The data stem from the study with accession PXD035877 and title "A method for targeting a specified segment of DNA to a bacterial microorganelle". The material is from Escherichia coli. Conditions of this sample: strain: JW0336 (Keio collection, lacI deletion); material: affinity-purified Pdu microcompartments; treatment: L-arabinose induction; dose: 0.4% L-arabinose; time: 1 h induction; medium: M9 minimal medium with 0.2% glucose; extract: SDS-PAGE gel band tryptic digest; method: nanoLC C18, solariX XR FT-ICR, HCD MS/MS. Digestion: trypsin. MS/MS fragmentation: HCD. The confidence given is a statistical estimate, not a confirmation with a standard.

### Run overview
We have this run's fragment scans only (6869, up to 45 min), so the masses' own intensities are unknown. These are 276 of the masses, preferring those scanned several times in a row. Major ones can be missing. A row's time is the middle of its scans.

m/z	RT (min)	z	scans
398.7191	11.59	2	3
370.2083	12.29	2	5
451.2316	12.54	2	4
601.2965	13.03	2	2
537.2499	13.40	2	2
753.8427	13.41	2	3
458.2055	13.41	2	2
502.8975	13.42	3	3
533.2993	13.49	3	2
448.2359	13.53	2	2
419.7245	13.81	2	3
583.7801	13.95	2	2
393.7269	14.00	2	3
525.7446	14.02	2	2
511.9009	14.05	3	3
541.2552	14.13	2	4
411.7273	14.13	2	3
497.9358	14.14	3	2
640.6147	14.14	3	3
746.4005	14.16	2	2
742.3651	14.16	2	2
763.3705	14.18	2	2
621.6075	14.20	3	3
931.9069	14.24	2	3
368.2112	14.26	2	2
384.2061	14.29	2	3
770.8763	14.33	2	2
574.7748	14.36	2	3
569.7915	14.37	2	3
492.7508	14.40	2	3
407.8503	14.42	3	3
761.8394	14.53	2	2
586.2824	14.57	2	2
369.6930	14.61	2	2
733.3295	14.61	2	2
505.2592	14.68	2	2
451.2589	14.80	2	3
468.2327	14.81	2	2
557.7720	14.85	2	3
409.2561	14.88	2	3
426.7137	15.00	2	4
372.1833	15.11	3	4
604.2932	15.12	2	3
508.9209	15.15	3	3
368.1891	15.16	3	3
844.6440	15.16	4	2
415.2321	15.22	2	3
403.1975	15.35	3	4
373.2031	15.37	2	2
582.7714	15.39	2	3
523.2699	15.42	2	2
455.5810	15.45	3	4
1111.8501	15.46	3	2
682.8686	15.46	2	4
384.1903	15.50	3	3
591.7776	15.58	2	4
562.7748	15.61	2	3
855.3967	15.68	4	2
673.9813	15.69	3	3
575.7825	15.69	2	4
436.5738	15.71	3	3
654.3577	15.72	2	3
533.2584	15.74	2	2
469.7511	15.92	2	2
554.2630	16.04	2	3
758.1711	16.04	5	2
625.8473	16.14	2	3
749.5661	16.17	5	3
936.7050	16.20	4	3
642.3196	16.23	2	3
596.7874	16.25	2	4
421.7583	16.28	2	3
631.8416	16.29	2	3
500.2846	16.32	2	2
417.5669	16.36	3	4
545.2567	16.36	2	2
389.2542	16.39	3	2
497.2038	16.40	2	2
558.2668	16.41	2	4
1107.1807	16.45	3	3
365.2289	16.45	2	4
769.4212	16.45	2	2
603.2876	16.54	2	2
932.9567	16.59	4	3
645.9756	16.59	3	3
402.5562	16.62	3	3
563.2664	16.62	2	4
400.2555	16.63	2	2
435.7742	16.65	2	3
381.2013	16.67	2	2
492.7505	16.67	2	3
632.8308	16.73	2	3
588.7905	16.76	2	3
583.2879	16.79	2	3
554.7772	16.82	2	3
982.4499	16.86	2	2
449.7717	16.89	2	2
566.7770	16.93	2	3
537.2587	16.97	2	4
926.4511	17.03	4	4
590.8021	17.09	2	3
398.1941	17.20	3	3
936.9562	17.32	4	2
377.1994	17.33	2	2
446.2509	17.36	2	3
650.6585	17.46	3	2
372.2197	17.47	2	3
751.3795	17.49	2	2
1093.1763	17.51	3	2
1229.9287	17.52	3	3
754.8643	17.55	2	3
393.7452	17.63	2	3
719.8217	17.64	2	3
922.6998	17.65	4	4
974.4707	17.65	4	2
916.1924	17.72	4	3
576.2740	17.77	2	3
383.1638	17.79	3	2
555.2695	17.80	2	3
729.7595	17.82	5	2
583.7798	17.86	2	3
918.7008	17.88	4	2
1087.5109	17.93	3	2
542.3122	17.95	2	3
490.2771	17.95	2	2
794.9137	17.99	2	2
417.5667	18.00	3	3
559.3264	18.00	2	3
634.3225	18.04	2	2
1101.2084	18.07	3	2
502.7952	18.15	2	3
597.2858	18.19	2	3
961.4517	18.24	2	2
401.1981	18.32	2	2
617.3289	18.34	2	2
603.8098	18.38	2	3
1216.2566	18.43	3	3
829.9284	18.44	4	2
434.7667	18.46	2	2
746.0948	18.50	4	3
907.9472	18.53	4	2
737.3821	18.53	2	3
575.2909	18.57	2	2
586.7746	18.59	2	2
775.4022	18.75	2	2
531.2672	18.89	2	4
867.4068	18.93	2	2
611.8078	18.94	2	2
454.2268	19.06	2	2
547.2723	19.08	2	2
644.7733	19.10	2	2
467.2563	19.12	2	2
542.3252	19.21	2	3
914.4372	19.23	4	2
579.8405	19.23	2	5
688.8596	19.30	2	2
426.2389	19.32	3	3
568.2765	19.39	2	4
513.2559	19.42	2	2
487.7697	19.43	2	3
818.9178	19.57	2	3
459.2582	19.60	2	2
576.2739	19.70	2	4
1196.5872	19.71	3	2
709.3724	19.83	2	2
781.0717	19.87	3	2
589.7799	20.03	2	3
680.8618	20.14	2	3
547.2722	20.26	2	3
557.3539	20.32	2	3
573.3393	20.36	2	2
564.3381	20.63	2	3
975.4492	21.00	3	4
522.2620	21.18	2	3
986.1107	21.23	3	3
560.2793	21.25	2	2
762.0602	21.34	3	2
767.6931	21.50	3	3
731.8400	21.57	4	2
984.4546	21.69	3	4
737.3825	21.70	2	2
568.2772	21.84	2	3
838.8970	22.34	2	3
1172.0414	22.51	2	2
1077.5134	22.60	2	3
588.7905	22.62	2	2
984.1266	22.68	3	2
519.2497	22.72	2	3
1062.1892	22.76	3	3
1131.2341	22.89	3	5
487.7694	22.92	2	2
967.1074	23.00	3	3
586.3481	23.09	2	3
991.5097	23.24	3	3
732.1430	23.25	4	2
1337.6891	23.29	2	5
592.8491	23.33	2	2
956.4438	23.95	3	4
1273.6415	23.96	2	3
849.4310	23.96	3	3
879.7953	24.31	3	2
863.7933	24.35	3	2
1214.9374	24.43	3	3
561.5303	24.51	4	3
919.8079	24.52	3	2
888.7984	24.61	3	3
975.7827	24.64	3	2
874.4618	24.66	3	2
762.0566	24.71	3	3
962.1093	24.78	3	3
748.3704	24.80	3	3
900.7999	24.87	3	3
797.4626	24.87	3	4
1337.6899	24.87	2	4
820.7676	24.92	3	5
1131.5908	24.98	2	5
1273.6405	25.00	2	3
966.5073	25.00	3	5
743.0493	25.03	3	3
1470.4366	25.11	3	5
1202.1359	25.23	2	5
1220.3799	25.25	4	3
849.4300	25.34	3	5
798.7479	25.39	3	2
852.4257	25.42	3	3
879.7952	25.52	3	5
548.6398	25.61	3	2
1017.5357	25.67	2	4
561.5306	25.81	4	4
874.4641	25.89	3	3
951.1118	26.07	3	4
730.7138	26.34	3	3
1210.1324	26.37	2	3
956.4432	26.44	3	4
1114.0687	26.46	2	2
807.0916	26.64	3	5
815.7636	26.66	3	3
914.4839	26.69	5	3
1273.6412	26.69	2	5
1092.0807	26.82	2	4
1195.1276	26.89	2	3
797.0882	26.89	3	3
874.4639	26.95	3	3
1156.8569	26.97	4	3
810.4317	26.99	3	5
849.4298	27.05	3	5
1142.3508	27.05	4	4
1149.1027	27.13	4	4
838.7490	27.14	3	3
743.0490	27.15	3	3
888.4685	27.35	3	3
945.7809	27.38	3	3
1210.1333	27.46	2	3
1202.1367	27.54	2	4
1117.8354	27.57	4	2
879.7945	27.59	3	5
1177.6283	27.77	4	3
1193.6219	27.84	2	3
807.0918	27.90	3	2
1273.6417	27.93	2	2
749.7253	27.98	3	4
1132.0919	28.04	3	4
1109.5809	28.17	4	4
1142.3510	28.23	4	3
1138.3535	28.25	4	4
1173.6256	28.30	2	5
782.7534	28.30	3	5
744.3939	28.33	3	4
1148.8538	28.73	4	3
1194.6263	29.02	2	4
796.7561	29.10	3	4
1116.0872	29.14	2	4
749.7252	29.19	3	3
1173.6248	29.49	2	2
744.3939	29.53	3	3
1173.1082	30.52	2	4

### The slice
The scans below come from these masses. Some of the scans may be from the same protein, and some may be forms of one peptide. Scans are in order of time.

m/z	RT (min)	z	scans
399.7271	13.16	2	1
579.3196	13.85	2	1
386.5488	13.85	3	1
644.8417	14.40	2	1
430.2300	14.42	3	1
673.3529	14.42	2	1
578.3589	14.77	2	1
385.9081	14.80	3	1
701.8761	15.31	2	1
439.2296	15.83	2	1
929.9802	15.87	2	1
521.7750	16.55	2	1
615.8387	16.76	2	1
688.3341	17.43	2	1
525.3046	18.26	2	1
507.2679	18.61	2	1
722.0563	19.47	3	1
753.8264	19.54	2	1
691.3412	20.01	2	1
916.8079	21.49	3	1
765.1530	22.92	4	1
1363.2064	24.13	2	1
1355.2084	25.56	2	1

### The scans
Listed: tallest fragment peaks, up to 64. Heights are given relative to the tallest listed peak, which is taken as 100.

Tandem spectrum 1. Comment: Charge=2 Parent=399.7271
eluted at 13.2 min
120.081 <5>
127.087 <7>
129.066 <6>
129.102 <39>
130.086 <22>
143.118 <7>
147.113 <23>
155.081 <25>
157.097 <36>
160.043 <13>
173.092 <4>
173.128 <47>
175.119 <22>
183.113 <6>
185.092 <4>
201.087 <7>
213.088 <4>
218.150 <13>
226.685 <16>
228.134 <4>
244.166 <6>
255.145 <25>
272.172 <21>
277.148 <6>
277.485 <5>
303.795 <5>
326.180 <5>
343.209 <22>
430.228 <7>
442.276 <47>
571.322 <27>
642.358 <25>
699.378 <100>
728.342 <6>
Matched peaks:
175.12 → y(1)+ +R
272.17 → y(2)+ +P
343.21 → y(3)+ +A
442.28 → y(4)+ +V
571.32 → y(5)+ +E
642.36 → y(6)+ +A
699.38 → y(7)+ +G
157.10 → b(2)+ +VG
228.13 → b(3)+ +A
255.15 → y(2)-NH3+
326.18 → y(3)-NH3+
129.10 → a(2)+
129.07 → internal-GA
173.09 → internal-AE-CO
201.09 → internal-AE
Interpretation: VGAEVAPR
Probability correct: 99%

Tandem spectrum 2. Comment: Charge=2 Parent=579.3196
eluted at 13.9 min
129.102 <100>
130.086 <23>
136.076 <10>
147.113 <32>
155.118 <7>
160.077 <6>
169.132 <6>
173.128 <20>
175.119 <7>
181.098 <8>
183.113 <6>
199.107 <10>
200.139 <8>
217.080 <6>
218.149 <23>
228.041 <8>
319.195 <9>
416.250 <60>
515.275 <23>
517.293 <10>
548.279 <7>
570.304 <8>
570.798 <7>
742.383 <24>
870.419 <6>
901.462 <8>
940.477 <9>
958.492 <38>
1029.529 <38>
Matched peaks:
147.11 → y(1)+ +K
218.15 → y(2)+ +A
319.20 → y(3)+ +T
416.25 → y(4)+ +P
517.29 → y(5)+ +T
901.46 → y(8)+ +PTW
958.49 → y(9)+ +G
1029.53 → y(10)+ +A
515.28 → y(10)++
200.14 → b(2)+ +KA
742.38 → b(7)+
940.48 → b(9)+ +PT
129.10 → y(1)-H2O+
130.09 → y(1)-NH3+
183.11 → b(2)-NH3+
570.30 → parent-H2O++
570.80 → parent-NH3++
199.11 → internal-PT
Interpretation: KAGPTWTPTAK
Probability correct: 99%

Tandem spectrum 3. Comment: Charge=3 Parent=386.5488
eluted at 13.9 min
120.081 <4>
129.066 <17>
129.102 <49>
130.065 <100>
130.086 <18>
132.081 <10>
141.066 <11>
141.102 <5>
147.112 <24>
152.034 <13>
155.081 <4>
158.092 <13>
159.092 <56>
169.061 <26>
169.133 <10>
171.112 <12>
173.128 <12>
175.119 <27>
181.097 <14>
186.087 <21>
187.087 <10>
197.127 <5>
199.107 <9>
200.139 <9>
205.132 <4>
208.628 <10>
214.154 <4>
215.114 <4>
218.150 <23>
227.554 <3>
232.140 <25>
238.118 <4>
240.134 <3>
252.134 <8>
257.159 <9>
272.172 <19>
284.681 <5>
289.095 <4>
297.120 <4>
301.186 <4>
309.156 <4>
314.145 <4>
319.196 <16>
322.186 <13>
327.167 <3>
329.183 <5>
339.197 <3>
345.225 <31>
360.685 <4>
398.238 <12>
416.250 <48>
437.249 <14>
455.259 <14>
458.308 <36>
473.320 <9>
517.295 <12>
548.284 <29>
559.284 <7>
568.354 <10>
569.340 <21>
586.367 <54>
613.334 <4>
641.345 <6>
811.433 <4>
The same neutral mass as scan 2, in a different charge state and at about the same time. Shared peaks include scan 2's b(2)+, y(1)+, y(2)+, y(3)+, y(4)+ and y(5)+.
Matched peaks:
147.11 → y(1)+ +K
218.15 → y(2)+ +A
319.20 → y(3)+ +T
416.25 → y(4)+ +P
208.63 → y(4)++
517.30 → y(5)+ +T
200.14 → b(2)+ +KA
257.16 → b(3)+ +G
455.26 → b(5)+ +PT
641.35 → b(6)+ +W
129.10 → y(1)-H2O+
130.09 → y(1)-NH3+
301.19 → y(3)-H2O+
398.24 → y(4)-H2O+
240.13 → b(3)-NH3+
437.25 → b(5)-H2O+
327.17 → internal-AGPT
159.09 → immonium W
Interpretation: KAGPTWTPTAK
Probability correct: 99%

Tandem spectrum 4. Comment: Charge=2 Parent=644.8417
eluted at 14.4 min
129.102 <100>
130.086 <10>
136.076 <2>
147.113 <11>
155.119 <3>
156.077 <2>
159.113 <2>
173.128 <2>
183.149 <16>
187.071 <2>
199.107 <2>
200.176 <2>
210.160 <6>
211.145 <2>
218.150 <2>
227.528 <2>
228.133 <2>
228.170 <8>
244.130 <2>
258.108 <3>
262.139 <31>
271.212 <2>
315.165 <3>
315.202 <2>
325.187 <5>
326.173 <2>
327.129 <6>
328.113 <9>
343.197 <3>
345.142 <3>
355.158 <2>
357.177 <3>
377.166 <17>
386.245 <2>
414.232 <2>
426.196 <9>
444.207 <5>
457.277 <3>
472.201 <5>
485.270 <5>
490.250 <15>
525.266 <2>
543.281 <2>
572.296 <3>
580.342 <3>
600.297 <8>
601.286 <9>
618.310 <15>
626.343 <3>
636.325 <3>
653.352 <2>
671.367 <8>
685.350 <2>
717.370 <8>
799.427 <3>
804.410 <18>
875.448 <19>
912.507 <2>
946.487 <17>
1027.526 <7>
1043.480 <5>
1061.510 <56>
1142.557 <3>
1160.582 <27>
Matched peaks:
147.11 → y(1)+ +K
262.14 → y(2)+ +D
377.17 → y(3)+ +D
490.25 → y(4)+ +L
618.31 → y(5)+ +Q
717.37 → y(6)+ +V
804.41 → y(7)+ +S
875.45 → y(8)+ +A
946.49 → y(9)+ +A
1061.51 → y(10)+ +D
1160.58 → y(11)+ +V
228.17 → b(2)+ +KV
343.20 → b(3)+ +D
414.23 → b(4)+ +A
485.27 → b(5)+ +A
572.30 → b(6)+ +S
671.37 → b(7)+ +V
799.43 → b(8)+ +Q
912.51 → b(9)+ +L
1027.53 → b(10)+ +D
1142.56 → b(11)+ +D
129.10 → y(1)-H2O+
130.09 → y(1)-NH3+
244.13 → y(2)-H2O+
600.30 → y(5)-H2O+
601.29 → y(5)-NH3+
1043.48 → y(10)-H2O+
210.16 → b(2)-H2O+
211.15 → b(2)-NH3+
325.19 → b(3)-H2O+
326.17 → b(3)-NH3+
653.35 → b(7)-H2O+
200.18 → a(2)+
315.20 → a(3)+
457.28 → a(5)+
636.33 → parent-NH3++
187.07 → internal-DA
228.13 → internal-VQ
258.11 → internal-DAA
315.17 → internal-SVQ
345.14 → internal-DAAS
357.18 → internal-QLD
472.20 → internal-QLDD
Interpretation: KVDAASVQLDDK
Probability correct: 99%

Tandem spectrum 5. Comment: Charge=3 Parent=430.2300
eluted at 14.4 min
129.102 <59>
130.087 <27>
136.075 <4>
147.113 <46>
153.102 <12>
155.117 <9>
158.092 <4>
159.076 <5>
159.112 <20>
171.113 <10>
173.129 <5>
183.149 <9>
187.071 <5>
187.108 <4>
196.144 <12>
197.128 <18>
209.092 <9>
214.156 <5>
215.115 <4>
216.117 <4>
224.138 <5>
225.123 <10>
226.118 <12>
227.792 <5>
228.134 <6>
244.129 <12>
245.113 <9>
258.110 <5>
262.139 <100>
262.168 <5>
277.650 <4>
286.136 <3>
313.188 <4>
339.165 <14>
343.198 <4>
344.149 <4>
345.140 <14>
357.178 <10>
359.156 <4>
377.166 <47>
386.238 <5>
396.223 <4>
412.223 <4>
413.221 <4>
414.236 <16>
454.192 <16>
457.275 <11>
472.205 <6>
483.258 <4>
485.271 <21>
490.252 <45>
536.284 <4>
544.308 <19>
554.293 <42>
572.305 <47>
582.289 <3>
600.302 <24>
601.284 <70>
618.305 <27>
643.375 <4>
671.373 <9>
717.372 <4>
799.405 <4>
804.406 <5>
The same neutral mass as scan 4, in a different charge state and at about the same time. Recurring here: that scan's b(7)+, y(1)+, y(2)+, y(3)+, y(4)+, y(5)+, y(6)+ and y(7)+.
Matched peaks:
147.11 → y(1)+ +K
262.14 → y(2)+ +D
377.17 → y(3)+ +D
490.25 → y(4)+ +L
618.31 → y(5)+ +Q
717.37 → y(6)+ +V
804.41 → y(7)+ +S
343.20 → b(3)+ +KVD
414.24 → b(4)+ +A
485.27 → b(5)+ +A
572.31 → b(6)+ +S
671.37 → b(7)+ +V
129.10 → y(1)-H2O+
130.09 → y(1)-NH3+
244.13 → y(2)-H2O+
245.11 → y(2)-NH3+
359.16 → y(3)-H2O+
600.30 → y(5)-H2O+
601.28 → y(5)-NH3+
396.22 → b(4)-H2O+
554.29 → b(6)-H2O+
277.65 → b(6)-H2O++
386.24 → a(4)+
457.28 → a(5)+
544.31 → a(6)+
643.38 → a(7)+
159.08 → internal-AS
159.11 → internal-SV-CO
187.07 → internal-DA
187.11 → internal-SV
228.13 → internal-VQ
258.11 → internal-DAA
345.14 → internal-DAAS
357.18 → internal-QLD
472.21 → internal-QLDD
Interpretation: KVDAASVQLDDK
Probability correct: 99%

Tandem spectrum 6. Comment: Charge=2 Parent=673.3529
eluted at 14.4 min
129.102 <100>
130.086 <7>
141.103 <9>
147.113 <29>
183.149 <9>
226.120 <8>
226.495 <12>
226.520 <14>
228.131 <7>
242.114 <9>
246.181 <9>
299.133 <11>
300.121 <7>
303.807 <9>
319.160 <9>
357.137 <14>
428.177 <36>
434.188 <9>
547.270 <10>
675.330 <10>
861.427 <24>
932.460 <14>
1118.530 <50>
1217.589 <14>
Compared with scan 4, this peptide measures about 57.02 Da heavier. Recurring here: scan 4's y(1)+. Shifted by that mass: that scan's y(2)+ to 319.16, y(3)+ to 434.19, y(4)+ to 547.27, y(5)+ to 675.33, y(7)+ to 861.43.
Matched peaks:
147.11 → y(1)+ +K
319.16 → y(2)+ +D[Carbamidomethyl]
434.19 → y(3)+ +D
547.27 → y(4)+ +L
675.33 → y(5)+ +Q
861.43 → y(7)+ +SV
932.46 → y(8)+ +A
1118.53 → y(10)+ +DA
1217.59 → y(11)+ +V
129.10 → y(1)-H2O+
130.09 → y(1)-NH3+
228.13 → internal-VQ
Interpretation: KVDAASVQLDD[Carbamidomethyl]K
Probability correct: 75%

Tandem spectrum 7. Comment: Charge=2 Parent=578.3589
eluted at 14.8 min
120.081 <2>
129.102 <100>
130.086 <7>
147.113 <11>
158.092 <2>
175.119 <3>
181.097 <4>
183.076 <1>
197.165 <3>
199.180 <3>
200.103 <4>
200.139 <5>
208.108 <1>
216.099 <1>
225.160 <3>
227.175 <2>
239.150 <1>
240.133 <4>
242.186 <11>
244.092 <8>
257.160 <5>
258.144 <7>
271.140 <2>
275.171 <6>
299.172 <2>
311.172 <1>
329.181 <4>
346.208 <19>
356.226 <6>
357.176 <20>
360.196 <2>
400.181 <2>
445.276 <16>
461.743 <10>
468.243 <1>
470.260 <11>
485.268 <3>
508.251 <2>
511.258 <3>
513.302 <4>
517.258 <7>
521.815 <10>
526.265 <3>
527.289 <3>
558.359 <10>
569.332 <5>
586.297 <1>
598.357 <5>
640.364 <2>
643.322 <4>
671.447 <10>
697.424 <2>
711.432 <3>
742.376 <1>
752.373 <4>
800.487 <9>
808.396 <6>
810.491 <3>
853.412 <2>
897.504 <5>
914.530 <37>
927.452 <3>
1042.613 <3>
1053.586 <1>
Matched peaks:
147.11 → y(1)+ +K
275.17 → y(2)+ +Q
346.21 → y(3)+ +A
445.28 → y(4)+ +V
558.36 → y(5)+ +I
671.45 → y(6)+ +L
800.49 → y(7)+ +E
914.53 → y(8)+ +N
1042.61 → y(9)+ +K
521.82 → y(9)++
242.19 → b(2)+ +LK
356.23 → b(3)+ +N
485.27 → b(4)+ +E
598.36 → b(5)+ +L
711.43 → b(6)+ +I
129.10 → y(1)-H2O+
130.09 → y(1)-NH3+
257.16 → y(2)-H2O+
258.14 → y(2)-NH3+
329.18 → y(3)-NH3+
897.50 → y(8)-NH3+
513.30 → y(9)-NH3++
225.16 → b(2)-NH3+
468.24 → b(4)-NH3+
199.18 → internal-LI-CO
200.10 → internal-AQ
216.10 → internal-NE-CO
227.18 → internal-LI
244.09 → internal-NE
299.17 → internal-VAQ
357.18 → internal-NEL
470.26 → internal-NELI
Interpretation: LKNELIVAQK
Probability correct: 99%

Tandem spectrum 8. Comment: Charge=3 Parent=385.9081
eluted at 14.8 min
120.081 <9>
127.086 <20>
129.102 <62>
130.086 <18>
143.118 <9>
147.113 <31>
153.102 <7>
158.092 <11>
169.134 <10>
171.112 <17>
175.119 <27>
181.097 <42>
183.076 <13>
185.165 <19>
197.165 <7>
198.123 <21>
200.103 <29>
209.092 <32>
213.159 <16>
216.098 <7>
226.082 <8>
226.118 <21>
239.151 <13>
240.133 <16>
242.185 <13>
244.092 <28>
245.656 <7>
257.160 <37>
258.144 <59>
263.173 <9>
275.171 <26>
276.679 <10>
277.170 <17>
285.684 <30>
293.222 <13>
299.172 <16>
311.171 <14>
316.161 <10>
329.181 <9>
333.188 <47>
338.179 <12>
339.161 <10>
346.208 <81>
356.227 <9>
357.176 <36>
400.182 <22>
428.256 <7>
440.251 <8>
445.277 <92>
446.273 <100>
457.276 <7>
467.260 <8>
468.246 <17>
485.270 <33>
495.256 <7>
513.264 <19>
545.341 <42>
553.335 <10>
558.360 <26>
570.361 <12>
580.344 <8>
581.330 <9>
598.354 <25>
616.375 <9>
Same neutral mass as scan 7, at another charge and at about the same time. Shared peaks include scan 7's b(3)+, b(4)+, b(5)+, y(1)+, y(2)+, y(3)+, y(4)+ and y(5)+.
Matched peaks:
147.11 → y(1)+ +K
275.17 → y(2)+ +Q
346.21 → y(3)+ +A
445.28 → y(4)+ +V
558.36 → y(5)+ +I
242.19 → b(2)+ +LK
356.23 → b(3)+ +N
485.27 → b(4)+ +E
598.35 → b(5)+ +L
129.10 → y(1)-H2O+
130.09 → y(1)-NH3+
257.16 → y(2)-H2O+
258.14 → y(2)-NH3+
329.18 → y(3)-NH3+
467.26 → b(4)-H2O+
468.25 → b(4)-NH3+
580.34 → b(5)-H2O+
581.33 → b(5)-NH3+
457.28 → a(4)+
570.36 → a(5)+
299.17 → internal-VAQ
357.18 → internal-NEL
Interpretation: LKNELIVAQK
Probability correct: 99%

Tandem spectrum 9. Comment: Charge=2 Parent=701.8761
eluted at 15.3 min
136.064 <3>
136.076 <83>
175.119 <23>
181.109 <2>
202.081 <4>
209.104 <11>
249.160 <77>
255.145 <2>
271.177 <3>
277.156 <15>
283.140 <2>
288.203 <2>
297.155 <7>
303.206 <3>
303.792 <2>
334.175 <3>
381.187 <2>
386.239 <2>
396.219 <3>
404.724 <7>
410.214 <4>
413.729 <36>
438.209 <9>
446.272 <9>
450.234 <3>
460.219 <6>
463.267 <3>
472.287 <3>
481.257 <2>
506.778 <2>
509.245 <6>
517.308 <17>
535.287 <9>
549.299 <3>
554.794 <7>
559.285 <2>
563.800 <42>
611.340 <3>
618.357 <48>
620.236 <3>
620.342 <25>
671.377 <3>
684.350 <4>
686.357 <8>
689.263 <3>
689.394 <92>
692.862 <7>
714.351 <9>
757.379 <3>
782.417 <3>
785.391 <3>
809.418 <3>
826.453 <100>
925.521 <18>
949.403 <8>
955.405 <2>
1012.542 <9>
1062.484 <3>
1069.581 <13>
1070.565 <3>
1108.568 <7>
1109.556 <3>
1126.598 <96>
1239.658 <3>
Matched peaks:
175.12 → y(1)+ +R
288.20 → y(2)+ +L
446.27 → y(4)+ +GT
517.31 → y(5)+ +A
618.36 → y(6)+ +T
689.39 → y(7)+ +A
826.45 → y(8)+ +H
413.73 → y(8)++
925.52 → y(9)+ +V
463.27 → y(9)++
1012.54 → y(10)+ +S
506.78 → y(10)++
1069.58 → y(11)+ +G
535.29 → y(11)++
1126.60 → y(12)+ +G
563.80 → y(12)++
620.34 → y(13)++ +L
277.16 → b(2)+ +YL
334.18 → b(3)+ +G
714.35 → b(7)+
785.39 → b(8)+ +A
271.18 → y(2)-NH3+
671.38 → y(7)-H2O+
809.42 → y(8)-NH3+
404.72 → y(8)-H2O++
1109.56 → y(12)-NH3+
554.79 → y(12)-H2O++
611.34 → y(13)-H2O++
460.22 → b(5)-H2O+
559.29 → b(6)-H2O+
249.16 → a(2)+
686.36 → a(7)+
692.86 → parent-H2O++
181.11 → internal-HA-CO
202.08 → internal-GGS
209.10 → internal-HA
381.19 → internal-GSVH
136.08 → immonium Y
Interpretation: YLGGSVHATAGTLR
Probability correct: 99%

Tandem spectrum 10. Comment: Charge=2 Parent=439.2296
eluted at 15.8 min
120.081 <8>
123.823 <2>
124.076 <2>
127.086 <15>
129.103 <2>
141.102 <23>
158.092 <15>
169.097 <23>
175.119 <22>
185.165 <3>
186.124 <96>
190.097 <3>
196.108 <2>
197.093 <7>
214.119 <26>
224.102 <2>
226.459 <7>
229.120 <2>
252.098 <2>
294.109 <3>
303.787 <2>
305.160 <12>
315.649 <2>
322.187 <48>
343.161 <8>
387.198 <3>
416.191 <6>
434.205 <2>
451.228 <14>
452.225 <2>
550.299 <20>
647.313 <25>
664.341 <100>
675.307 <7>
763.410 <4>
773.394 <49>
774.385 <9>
Matched peaks:
175.12 → y(1)+ +R
322.19 → y(2)+ +F
451.23 → y(3)+ +E
550.30 → y(4)+ +V
664.34 → y(5)+ +N
763.41 → y(6)+ +V
214.12 → b(2)+ +NV
158.09 → y(1)-NH3+
305.16 → y(2)-NH3+
434.21 → y(3)-NH3+
647.31 → y(5)-NH3+
196.11 → b(2)-H2O+
197.09 → b(2)-NH3+
186.12 → a(2)+
229.12 → internal-VE
343.16 → internal-NVE
120.08 → immonium F
Interpretation: NVNVEFR
Probability correct: 99%

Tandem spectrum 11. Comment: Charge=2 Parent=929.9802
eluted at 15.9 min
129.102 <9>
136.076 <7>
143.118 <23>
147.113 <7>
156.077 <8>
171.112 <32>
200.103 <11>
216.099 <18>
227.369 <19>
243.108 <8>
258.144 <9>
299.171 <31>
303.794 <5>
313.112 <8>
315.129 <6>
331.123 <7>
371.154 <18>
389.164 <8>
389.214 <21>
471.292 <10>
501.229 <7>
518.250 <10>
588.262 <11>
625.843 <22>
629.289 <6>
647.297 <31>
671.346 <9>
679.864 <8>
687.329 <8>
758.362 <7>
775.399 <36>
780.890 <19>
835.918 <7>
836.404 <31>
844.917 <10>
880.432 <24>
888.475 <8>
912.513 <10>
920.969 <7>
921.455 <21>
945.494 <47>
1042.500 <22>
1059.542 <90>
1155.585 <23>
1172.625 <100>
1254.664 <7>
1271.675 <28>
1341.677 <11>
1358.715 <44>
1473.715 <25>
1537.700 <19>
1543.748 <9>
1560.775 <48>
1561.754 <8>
Matched peaks:
147.11 → y(1)+ +K
389.21 → y(3)+ +NQ
518.25 → y(4)+ +E
647.30 → y(5)+ +E
775.40 → y(6)+ +K
888.48 → y(7)+ +L
945.49 → y(8)+ +G
1059.54 → y(9)+ +N
1172.63 → y(10)+ +I
1271.68 → y(11)+ +V
1358.72 → y(12)+ +S
679.86 → y(12)++
1560.78 → y(14)+ +SD
780.89 → y(14)++
844.92 → y(15)++ +Q
880.43 → y(16)++ +A
171.11 → b(2)+ +VA
299.17 → b(3)+ +Q
501.23 → b(5)+ +SD
588.26 → b(6)+ +S
687.33 → b(7)+ +V
1341.68 → b(13)+
671.35 → b(13)++
129.10 → y(1)-H2O+
258.14 → y(2)-NH3+
629.29 → y(5)-H2O+
758.36 → y(6)-NH3+
1042.50 → y(9)-NH3+
1155.59 → y(10)-NH3+
1254.66 → y(11)-NH3+
1543.75 → y(14)-NH3+
835.92 → y(15)-H2O++
836.40 → y(15)-NH3++
143.12 → a(2)+
920.97 → parent-H2O++
921.46 → parent-NH3++
200.10 → internal-AQ
216.10 → internal-QS
243.11 → internal-NQ
313.11 → internal-QSD-H2O
331.12 → internal-QSD
389.16 → internal-SDSV
Interpretation: VAQSDSVINGLKEENQK
Probability correct: 99%

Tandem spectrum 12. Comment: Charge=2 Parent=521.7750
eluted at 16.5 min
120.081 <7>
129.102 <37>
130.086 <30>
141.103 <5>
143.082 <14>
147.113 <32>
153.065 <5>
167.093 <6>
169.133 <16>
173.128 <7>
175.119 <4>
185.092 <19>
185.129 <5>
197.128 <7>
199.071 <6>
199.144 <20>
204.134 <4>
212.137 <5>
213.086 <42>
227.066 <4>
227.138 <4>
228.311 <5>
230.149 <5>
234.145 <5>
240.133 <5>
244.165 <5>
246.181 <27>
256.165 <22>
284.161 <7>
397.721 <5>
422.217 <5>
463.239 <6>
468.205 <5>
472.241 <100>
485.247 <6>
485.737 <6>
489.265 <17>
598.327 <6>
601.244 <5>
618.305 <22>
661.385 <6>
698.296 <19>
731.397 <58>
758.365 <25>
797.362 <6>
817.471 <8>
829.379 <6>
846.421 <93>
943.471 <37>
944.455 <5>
Matched peaks:
147.11 → y(1)+ +K
246.18 → y(2)+ +V
489.27 → y(4)+ +NQ[Deamidated]
618.31 → y(5)+ +E
731.40 → y(6)+ +L
846.42 → y(7)+ +D
943.47 → y(8)+ +P
472.24 → y(8)++
197.13 → b(2)+ +VP
797.36 → b(7)+
129.10 → y(1)-H2O+
130.09 → y(1)-NH3+
463.24 → y(8)-H2O++
169.13 → a(2)+
284.16 → a(3)+
185.09 → internal-PD-CO
213.09 → internal-PD
698.30 → internal-PDLENQ[Deamidated]
Interpretation: VPDLENQ[Deamidated]VK
Probability correct: 55%
Alternatives: VPDLEN[Deamidated]QVK 40%

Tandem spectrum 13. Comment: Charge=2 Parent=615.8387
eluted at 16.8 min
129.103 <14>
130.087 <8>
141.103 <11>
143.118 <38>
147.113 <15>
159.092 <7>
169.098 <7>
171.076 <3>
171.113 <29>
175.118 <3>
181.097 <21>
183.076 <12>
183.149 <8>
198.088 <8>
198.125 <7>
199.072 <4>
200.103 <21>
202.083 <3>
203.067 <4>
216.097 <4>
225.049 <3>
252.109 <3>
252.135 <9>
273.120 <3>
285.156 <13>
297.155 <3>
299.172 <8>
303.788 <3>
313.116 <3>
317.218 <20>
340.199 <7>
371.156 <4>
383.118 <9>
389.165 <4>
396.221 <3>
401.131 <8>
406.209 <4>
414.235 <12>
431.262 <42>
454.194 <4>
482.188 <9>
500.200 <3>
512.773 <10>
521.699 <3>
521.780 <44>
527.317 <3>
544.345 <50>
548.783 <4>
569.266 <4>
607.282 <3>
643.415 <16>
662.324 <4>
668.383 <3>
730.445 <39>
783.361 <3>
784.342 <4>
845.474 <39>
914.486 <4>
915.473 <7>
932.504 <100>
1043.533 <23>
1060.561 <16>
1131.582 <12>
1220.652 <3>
Against scan 11, the neutral mass is about 628.28 Da lighter. Recurring here: that scan's b(2)+, b(3)+ and y(1)+. Shifted by that mass: that scan's y(8)+ to 317.22 (y(3)+ here), y(9)+ to 431.26 (y(4)+ here), y(10)+ to 544.35 (y(5)+ here), y(12)+ to 730.45 (y(7)+ here), y(14)+ to 932.50 (y(9)+ here).
Matched peaks:
147.11 → y(1)+ +K
317.22 → y(3)+ +GL
431.26 → y(4)+ +N
544.35 → y(5)+ +I
643.42 → y(6)+ +V
730.45 → y(7)+ +S
845.47 → y(8)+ +D
932.50 → y(9)+ +S
1060.56 → y(10)+ +Q
171.11 → b(2)+ +VA
299.17 → b(3)+ +Q
129.10 → y(1)-H2O+
130.09 → y(1)-NH3+
414.24 → y(4)-NH3+
527.32 → y(5)-NH3+
914.49 → y(9)-H2O+
915.47 → y(9)-NH3+
1043.53 → y(10)-NH3+
521.78 → y(10)-H2O++
143.12 → a(2)+
198.09 → internal-QS-H2O
200.10 → internal-AQ
203.07 → internal-SD
216.10 → internal-QS
285.16 → internal-ING
389.17 → internal-SDSV
Interpretation: VAQSDSVINGLK
Probability correct: 99%

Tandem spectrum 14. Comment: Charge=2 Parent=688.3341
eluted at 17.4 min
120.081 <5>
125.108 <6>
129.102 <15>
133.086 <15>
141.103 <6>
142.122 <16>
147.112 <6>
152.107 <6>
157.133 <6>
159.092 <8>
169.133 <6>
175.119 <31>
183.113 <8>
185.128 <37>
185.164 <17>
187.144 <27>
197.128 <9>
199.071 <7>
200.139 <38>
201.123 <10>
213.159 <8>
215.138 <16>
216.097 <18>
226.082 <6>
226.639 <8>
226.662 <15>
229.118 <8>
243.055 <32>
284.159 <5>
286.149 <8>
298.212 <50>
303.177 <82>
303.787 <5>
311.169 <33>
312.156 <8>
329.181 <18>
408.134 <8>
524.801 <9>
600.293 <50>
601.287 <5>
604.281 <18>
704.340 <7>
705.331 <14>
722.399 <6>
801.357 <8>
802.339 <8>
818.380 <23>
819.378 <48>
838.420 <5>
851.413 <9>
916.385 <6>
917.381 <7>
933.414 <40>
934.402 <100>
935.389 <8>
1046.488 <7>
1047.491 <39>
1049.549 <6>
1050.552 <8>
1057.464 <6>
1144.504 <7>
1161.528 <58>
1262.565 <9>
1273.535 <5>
Matched peaks:
175.12 → y(1)+ +R
303.18 → y(2)+ +Q
604.28 → y(4)+ +WN[Deamidated]
705.33 → y(5)+ +T
819.38 → y(6)+ +N
934.40 → y(7)+ +D
1047.49 → y(8)+ +I
1161.53 → y(9)+ +N
1262.57 → y(10)+ +T
215.14 → b(2)+ +LT
329.18 → b(3)+ +N
286.15 → y(2)-NH3+
801.36 → y(6)-H2O+
802.34 → y(6)-NH3+
916.39 → y(7)-H2O+
917.38 → y(7)-NH3+
1144.50 → y(9)-NH3+
197.13 → b(2)-H2O+
311.17 → b(3)-H2O+
312.16 → b(3)-NH3+
187.14 → a(2)+
201.12 → internal-ID-CO
216.10 → internal-TN
229.12 → internal-ID
159.09 → immonium W
Interpretation: LTNIDNTWN[Deamidated]QR
Probability correct: 98%

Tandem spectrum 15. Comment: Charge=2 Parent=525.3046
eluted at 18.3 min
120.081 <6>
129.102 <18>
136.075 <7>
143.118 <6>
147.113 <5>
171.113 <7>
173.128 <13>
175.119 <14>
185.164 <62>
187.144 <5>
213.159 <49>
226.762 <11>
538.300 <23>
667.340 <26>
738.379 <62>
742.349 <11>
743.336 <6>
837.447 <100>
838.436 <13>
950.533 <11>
Matched peaks:
175.12 → y(1)+ +R
538.30 → y(4)+ +SLY
667.34 → y(5)+ +E
738.38 → y(6)+ +A
837.45 → y(7)+ +V
950.53 → y(8)+ +L
213.16 → b(2)+ +VL
185.16 → a(2)+
143.12 → internal-VA-CO
171.11 → internal-VA
136.08 → immonium Y
Interpretation: VLVAESLYR
Probability correct: 99%

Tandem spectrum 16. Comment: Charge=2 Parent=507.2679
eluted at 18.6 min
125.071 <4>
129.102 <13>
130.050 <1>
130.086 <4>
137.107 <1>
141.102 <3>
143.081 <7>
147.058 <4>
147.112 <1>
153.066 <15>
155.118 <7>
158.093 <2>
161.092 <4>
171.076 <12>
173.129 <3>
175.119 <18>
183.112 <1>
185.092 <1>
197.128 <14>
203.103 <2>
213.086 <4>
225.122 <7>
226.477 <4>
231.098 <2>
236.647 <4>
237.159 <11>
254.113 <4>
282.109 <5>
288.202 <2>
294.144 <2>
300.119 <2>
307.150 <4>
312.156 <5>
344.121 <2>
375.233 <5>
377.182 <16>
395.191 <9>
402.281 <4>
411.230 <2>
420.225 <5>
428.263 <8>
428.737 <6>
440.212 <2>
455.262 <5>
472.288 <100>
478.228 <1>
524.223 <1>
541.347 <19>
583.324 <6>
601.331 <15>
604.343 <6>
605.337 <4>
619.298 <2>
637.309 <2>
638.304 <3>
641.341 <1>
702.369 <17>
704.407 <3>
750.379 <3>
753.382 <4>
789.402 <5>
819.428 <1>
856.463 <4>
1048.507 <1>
Matched peaks:
175.12 → y(1)+ +R
288.20 → y(2)+ +L
375.23 → y(3)+ +S
472.29 → y(4)+ +P
236.65 → y(4)++
601.33 → y(5)+ +E
702.37 → y(6)+ +T
789.40 → y(7)+ +S
225.12 → b(2)+ +[Gln->pyro-Glu]-QL
312.16 → b(3)+ +S
158.09 → y(1)-NH3+
455.26 → y(4)-NH3+
583.32 → y(5)-H2O+
294.14 → b(3)-H2O+
395.19 → b(4)-H2O+
197.13 → a(2)+
185.09 → internal-PS
203.10 → internal-TE-CO
213.09 → internal-TE-H2O
231.10 → internal-TE
Interpretation: [Gln->pyro-Glu]-QLSTEPSLR
Probability correct: 99%

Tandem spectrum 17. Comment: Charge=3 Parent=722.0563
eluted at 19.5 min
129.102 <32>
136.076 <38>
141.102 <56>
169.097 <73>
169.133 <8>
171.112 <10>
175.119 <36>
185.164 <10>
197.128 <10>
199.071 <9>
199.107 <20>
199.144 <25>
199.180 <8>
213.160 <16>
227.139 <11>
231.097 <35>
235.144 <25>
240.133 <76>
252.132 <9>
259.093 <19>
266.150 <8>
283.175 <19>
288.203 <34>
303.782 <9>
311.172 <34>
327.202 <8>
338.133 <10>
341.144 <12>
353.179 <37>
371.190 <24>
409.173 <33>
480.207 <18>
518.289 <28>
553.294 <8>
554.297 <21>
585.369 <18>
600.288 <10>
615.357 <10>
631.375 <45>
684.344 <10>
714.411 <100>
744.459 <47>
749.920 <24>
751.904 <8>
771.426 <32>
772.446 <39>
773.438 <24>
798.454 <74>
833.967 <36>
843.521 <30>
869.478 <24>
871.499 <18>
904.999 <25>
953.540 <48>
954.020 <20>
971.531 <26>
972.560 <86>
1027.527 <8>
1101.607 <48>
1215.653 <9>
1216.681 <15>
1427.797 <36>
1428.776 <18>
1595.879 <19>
Matched peaks:
175.12 → y(1)+ +R
288.20 → y(2)+ +I
518.29 → y(4)+ +TE
631.38 → y(5)+ +L
744.46 → y(6)+ +L
843.52 → y(7)+ +V
972.56 → y(8)+ +E
1101.61 → y(9)+ +E
615.36 → y(10)++ +K
1427.80 → y(12)+ +PT
714.41 → y(12)++
749.92 → y(13)++ +A
1595.88 → y(14)+ +P
798.45 → y(14)++
833.97 → y(15)++ +A
869.48 → y(16)++ +A
905.00 → y(17)++ +A
953.54 → y(18)++ +P
259.09 → b(2)+ +EE
338.13 → b(3)-H2O+
409.17 → b(4)-H2O+
480.21 → b(5)-H2O+
231.10 → a(2)+
141.10 → internal-PA-CO
169.10 → internal-PA
171.11 → internal-PT-CO
185.16 → internal-VL-CO
199.11 → internal-PT
213.16 → internal-VL
240.13 → internal-PAA
266.15 → internal-PAP
311.17 → internal-PAAA
327.20 → internal-PTK
Interpretation: EEPAAAPAPTKEEVLLTEIR
Probability correct: 99%

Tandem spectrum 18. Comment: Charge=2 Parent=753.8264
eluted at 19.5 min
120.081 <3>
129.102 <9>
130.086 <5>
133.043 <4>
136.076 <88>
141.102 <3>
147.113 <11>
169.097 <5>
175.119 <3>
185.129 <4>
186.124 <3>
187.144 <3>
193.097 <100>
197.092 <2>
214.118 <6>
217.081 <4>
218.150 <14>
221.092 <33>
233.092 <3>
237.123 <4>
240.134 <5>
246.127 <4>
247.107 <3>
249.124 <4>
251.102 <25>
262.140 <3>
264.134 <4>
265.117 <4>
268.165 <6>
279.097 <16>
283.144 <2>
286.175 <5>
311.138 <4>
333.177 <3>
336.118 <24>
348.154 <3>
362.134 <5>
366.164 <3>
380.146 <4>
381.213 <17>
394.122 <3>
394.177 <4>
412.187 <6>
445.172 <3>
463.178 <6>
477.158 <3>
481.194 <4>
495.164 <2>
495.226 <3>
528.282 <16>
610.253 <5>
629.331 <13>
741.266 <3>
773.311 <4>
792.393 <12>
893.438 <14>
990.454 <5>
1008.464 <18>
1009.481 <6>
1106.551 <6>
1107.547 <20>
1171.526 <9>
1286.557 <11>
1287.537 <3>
Matched peaks:
147.11 → y(1)+ +K
218.15 → y(2)+ +A
381.21 → y(3)+ +Y
528.28 → y(4)+ +F
629.33 → y(5)+ +T
792.39 → y(6)+ +Y
893.44 → y(7)+ +T
1008.46 → y(8)+ +D
1171.53 → y(9)+ +Y
1286.56 → y(10)+ +D
221.09 → b(2)+ +GY
336.12 → b(3)+ +D
129.10 → y(1)-H2O+
130.09 → y(1)-NH3+
990.45 → y(8)-H2O+
193.10 → a(2)+
217.08 → internal-DT
237.12 → internal-TY-CO
247.11 → internal-TY-H2O
249.12 → internal-TF
251.10 → internal-YD-CO
265.12 → internal-TY
279.10 → internal-YD
283.14 → internal-FY-CO
311.14 → internal-FY
348.15 → internal-TYT-H2O
362.13 → internal-YDT-H2O
366.16 → internal-TYT
380.15 → internal-YDT
394.12 → internal-DYD
394.18 → internal-YTF-H2O
412.19 → internal-YTF
481.19 → internal-DTYT
120.08 → immonium F
136.08 → immonium Y
Interpretation: GYDYDTYTFYAK
Probability correct: 99%

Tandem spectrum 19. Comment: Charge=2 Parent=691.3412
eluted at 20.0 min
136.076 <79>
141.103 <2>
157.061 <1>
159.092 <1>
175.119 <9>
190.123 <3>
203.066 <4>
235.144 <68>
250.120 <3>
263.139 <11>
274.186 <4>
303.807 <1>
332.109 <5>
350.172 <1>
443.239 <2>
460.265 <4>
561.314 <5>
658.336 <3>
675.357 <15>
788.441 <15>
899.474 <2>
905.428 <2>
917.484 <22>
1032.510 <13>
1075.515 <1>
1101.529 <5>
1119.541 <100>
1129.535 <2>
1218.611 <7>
Matched peaks:
175.12 → y(1)+ +R
274.19 → y(2)+ +V
460.27 → y(3)+ +W
561.31 → y(4)+ +T
675.36 → y(5)+ +N
788.44 → y(6)+ +L
917.48 → y(7)+ +E
1032.51 → y(8)+ +D
1119.54 → y(9)+ +S
1218.61 → y(10)+ +V
263.14 → b(2)+ +YV
350.17 → b(3)+ +S
443.24 → y(3)-NH3+
658.34 → y(5)-NH3+
899.47 → y(7)-H2O+
1101.53 → y(9)-H2O+
235.14 → a(2)+
203.07 → internal-SD
332.11 → internal-SDE
136.08 → immonium Y
159.09 → immonium W
Interpretation: YVSDELNTWVR
Probability correct: 99%

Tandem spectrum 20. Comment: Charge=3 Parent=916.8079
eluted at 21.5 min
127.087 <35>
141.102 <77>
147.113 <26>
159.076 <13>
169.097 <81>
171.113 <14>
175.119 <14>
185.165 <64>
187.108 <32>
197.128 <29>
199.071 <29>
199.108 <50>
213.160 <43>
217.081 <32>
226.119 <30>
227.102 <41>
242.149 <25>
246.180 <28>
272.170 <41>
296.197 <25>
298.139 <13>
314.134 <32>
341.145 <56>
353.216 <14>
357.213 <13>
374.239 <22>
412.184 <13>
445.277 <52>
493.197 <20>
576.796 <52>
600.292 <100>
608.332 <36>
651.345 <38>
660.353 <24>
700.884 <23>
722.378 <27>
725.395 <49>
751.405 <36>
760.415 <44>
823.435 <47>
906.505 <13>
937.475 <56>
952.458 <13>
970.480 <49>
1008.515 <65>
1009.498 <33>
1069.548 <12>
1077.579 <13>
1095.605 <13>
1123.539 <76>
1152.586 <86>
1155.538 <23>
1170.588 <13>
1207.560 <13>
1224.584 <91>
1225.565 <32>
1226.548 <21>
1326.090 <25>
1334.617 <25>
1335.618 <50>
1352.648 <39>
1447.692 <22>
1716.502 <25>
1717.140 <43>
Matched peaks:
147.11 → y(1)+ +K
246.18 → y(2)+ +V
374.24 → y(3)+ +Q
445.28 → y(4)+ +A
608.33 → y(5)+ +Y
722.38 → y(6)+ +N
823.44 → y(7)+ +T
937.48 → y(8)+ +N
1008.52 → y(9)+ +A
1123.54 → y(10)+ +D
1224.58 → y(11)+ +T
1352.65 → y(12)+ +Q
213.16 → b(2)+ +LV
970.48 → b(10)+
1069.55 → b(11)+ +V
1170.59 → b(12)+ +T
357.21 → y(3)-NH3+
1207.56 → y(11)-NH3+
1334.62 → y(12)-H2O+
1335.62 → y(12)-NH3+
1447.69 → y(13)-H2O+
353.22 → b(4)-H2O+
952.46 → b(10)-H2O+
1152.59 → b(12)-H2O+
185.17 → a(2)+
159.08 → internal-GT
199.07 → internal-TD-H2O
217.08 → internal-TD
242.15 → internal-LQ
Interpretation: LVGTVNAGEEVTLLQTDANTNYAQVK
Probability correct: 99%

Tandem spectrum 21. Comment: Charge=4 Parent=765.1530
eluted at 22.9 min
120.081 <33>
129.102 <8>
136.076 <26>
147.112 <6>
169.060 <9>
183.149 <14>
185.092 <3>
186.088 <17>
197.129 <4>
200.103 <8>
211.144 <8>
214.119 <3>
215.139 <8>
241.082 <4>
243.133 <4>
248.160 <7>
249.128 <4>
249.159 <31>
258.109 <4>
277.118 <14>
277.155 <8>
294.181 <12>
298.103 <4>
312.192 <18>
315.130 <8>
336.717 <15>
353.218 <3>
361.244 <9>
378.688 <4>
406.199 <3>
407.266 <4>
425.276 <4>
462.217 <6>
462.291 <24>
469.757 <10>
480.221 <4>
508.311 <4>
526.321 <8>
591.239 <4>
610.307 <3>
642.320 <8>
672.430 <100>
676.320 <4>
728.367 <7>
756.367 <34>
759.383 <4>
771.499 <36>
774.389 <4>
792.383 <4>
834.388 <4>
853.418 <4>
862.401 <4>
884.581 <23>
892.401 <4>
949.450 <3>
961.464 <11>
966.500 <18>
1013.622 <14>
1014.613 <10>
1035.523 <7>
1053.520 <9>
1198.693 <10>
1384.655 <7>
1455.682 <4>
Matched peaks:
147.11 → y(1)+ +K
248.16 → y(2)+ +T
361.24 → y(3)+ +L
462.29 → y(4)+ +T
672.43 → y(6)+ +PI
336.72 → y(6)++
771.50 → y(7)+ +V
884.58 → y(8)+ +I
1013.62 → y(9)+ +E
1198.69 → y(11)+ +GQ
277.16 → b(2)+ +YI
406.20 → b(3)+ +E
642.32 → b(5)+ +VH
756.37 → b(6)+ +N
378.69 → b(6)++
853.42 → b(7)+ +P
966.50 → b(8)+ +L
1053.52 → b(9)+ +S
1384.66 → b(12)+ +TTE
728.37 → b(13)++ +A
792.38 → b(14)++ +Q
129.10 → y(1)-H2O+
1035.52 → b(9)-H2O+
249.16 → a(2)+
183.15 → internal-PL-CO
186.09 → internal-GQ
197.13 → internal-VP
200.10 → internal-AQ
211.14 → internal-PL
215.14 → internal-IT
243.13 → internal-IE
258.11 → internal-QE
277.12 → internal-FE
294.18 → internal-PIT-H2O
312.19 → internal-PIT
315.13 → internal-EGQ
425.28 → internal-PITL
480.22 → internal-EVHN
526.32 → internal-PITLT
120.08 → immonium F
136.08 → immonium Y
Interpretation: YIEVHNPLSTTEAQFEGQEIVPITLTK
Probability correct: 99%

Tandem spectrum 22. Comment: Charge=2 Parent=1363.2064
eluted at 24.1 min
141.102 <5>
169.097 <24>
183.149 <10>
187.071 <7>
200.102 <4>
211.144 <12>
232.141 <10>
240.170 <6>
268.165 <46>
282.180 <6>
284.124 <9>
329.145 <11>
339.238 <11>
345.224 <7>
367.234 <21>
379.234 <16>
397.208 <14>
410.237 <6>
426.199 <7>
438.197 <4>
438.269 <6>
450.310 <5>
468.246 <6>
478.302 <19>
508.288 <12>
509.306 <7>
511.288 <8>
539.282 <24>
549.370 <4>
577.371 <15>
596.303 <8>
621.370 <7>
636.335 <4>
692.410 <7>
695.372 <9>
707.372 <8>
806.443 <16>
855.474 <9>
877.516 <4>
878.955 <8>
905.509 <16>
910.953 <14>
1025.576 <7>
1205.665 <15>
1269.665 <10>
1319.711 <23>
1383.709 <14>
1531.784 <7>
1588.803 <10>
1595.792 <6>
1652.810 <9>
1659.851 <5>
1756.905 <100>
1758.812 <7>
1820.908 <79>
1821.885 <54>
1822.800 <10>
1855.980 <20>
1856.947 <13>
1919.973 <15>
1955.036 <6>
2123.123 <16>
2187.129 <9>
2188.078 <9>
Matched peaks:
232.14 → y(2)+ +GR
345.22 → y(3)+ +I
508.29 → y(4)+ +Y
621.37 → y(5)+ +L
692.41 → y(6)+ +A
855.47 → y(7)+ +Y
1025.58 → y(9)+ +GL
1269.67 → y(11)+ +PM[Oxidation]
1383.71 → y(12)+ +N
1595.79 → y(14)+ +PD
1652.81 → y(15)+ +G
1820.91 → y(17)+ +PA
910.95 → y(17)++
1919.97 → y(18)+ +V
2187.13 → y(21)+ +PAV
200.10 → b(3)+ +AAG
329.15 → b(4)+ +E
426.20 → b(5)+ +P
539.28 → b(6)+ +L
636.34 → b(7)+ +P
707.37 → b(8)+ +A
806.44 → b(9)+ +V
905.51 → b(10)+ +V
1205.67 → y(11)-CH4SO+
1319.71 → y(12)-CH4SO+
1531.78 → y(14)-CH4SO+
1588.80 → y(15)-CH4SO+
1659.85 → y(16)-CH4SO+
1756.91 → y(17)-CH4SO+
878.96 → y(17)-CH4SO++
1855.98 → y(18)-CH4SO+
1955.04 → y(19)-CH4SO+
2123.12 → y(21)-CH4SO+
511.29 → a(6)+
877.52 → a(10)+
268.17 → internal-PAV
282.18 → internal-LPA
284.12 → internal-GEP
367.23 → internal-PAVV
379.23 → internal-PLPA
397.21 → internal-GEPL
438.20 → internal-PAGPD
478.30 → internal-PLPAV
577.37 → internal-PLPAVV
Interpretation: AAGEPLPAVVPAGPDNPM[Oxidation]GLYALYIGR
Probability correct: 99%

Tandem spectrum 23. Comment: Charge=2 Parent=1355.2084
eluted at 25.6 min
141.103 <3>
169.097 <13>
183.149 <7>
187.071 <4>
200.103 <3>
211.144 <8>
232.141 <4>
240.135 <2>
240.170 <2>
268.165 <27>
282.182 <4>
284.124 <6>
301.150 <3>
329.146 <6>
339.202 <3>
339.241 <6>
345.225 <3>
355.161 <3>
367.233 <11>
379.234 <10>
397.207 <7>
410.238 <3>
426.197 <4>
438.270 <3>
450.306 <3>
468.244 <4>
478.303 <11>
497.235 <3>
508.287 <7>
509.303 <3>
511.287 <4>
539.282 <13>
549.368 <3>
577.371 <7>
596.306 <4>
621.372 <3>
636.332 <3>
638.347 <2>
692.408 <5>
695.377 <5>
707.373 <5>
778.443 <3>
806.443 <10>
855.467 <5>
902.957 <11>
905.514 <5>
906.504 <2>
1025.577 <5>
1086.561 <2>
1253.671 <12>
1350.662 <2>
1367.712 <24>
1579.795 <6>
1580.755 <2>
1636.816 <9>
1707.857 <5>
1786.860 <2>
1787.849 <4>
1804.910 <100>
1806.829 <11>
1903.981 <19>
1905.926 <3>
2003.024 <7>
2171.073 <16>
Against scan 22, the neutral mass is about 16.00 Da lighter. Recurring here: scan 22's b(10)+, y(2)+, y(3)+, y(4)+, y(5)+, y(6)+, y(7)+ and y(9)+. Shifted by that mass: scan 22's y(11)+ to 1253.67, y(12)+ to 1367.71, y(14)+ to 1579.80, y(15)+ to 1636.82, y(17)+ to 1804.91.
Matched peaks:
232.14 → y(2)+ +GR
345.23 → y(3)+ +I
508.29 → y(4)+ +Y
621.37 → y(5)+ +L
692.41 → y(6)+ +A
855.47 → y(7)+ +Y
1025.58 → y(9)+ +GL
1253.67 → y(11)+ +PM
1367.71 → y(12)+ +N
1579.80 → y(14)+ +PD
1636.82 → y(15)+ +G
1707.86 → y(16)+ +A
1804.91 → y(17)+ +P
902.96 → y(17)++
1903.98 → y(18)+ +V
2003.02 → y(19)+ +V
200.10 → b(3)+ +AAG
329.15 → b(4)+ +E
426.20 → b(5)+ +P
539.28 → b(6)+ +L
636.33 → b(7)+ +P
707.37 → b(8)+ +A
806.44 → b(9)+ +V
905.51 → b(10)+ +V
301.15 → a(4)+
511.29 → a(6)+
778.44 → a(9)+
141.10 → internal-PA-CO
169.10 → internal-PA
183.15 → internal-PL-CO
187.07 → internal-GE
211.14 → internal-PL
268.17 → internal-PAV
282.18 → internal-LPA
284.12 → internal-GEP
355.16 → internal-AGEP
367.23 → internal-PAVV
379.23 → internal-PLPA
397.21 → internal-GEPL
478.30 → internal-PLPAV
577.37 → internal-PLPAVV
Interpretation: AAGEPLPAVVPAGPDNPMGLYALYIGR
Probability correct: 99%

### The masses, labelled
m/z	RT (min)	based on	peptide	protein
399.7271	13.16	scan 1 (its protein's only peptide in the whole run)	VGAEVAPR	napB (rests on one peptide)
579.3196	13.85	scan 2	KAGPTWTPTAK	ybiS
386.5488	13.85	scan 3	KAGPTWTPTAK	ybiS
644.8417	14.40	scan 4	KVDAASVQLDDK	ygiM
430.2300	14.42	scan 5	KVDAASVQLDDK	ygiM
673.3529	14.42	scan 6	KVDAASVQLDD[Carbamidomethyl]K (uncertain)	ygiM, if the peptide is right
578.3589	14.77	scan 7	LKNELIVAQK	ygiM
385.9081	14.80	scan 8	LKNELIVAQK	ygiM
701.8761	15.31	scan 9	YLGGSVHATAGTLR	ybjP
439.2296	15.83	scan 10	NVNVEFR	pliG
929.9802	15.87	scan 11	VAQSDSVINGLKEENQK	ygiM
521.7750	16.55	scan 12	VPDLENQ[Deamidated]VK (site uncertain)	ygiM
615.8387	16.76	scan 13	VAQSDSVINGLK	ygiM
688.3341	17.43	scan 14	LTNIDNTWN[Deamidated]QR	ygiM
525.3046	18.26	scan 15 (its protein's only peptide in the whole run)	VLVAESLYR	rlmH (rests on one peptide)
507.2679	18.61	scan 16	[Gln->pyro-Glu]-QLSTEPSLR	ygiM
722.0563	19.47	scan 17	EEPAAAPAPTKEEVLLTEIR	mscL
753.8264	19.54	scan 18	GYDYDTYTFYAK	pliG
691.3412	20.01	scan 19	YVSDELNTWVR	ygiM
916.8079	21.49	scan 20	LVGTVNAGEEVTLLQTDANTNYAQVK	ygiM
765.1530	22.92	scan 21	YIEVHNPLSTTEAQFEGQEIVPITLTK	ybiS
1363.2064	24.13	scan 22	AAGEPLPAVVPAGPDNPM[Oxidation]GLYALYIGR	ybiS
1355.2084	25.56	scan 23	AAGEPLPAVVPAGPDNPMGLYALYIGR	ybiS

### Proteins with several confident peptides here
- Scans 2, 3, 21, 22 and 23: 3 peptides of Probable L,D-transpeptidase YbiS (ybiS, P0AAY0). These scans cover residues 146-156, 163-189 and 249-275 of its 306 residues.
- Scans 4, 5, 7, 8, 11, 12, 13, 14, 16, 19 and 20: 9 peptides of Uncharacterized protein YgiM (ygiM, P0ADU0). These scans cover residues 27-37, 46-71, 84-92, 95-103, 109-119 and 127-165 of its 206 residues. Scan 6 may belong here too.
- Scans 10 and 18: 2 peptides of Inhibitor of g-type lysozyme (pliG, P76002). These scans cover residues 26-32 and 46-57 of its 133 residues.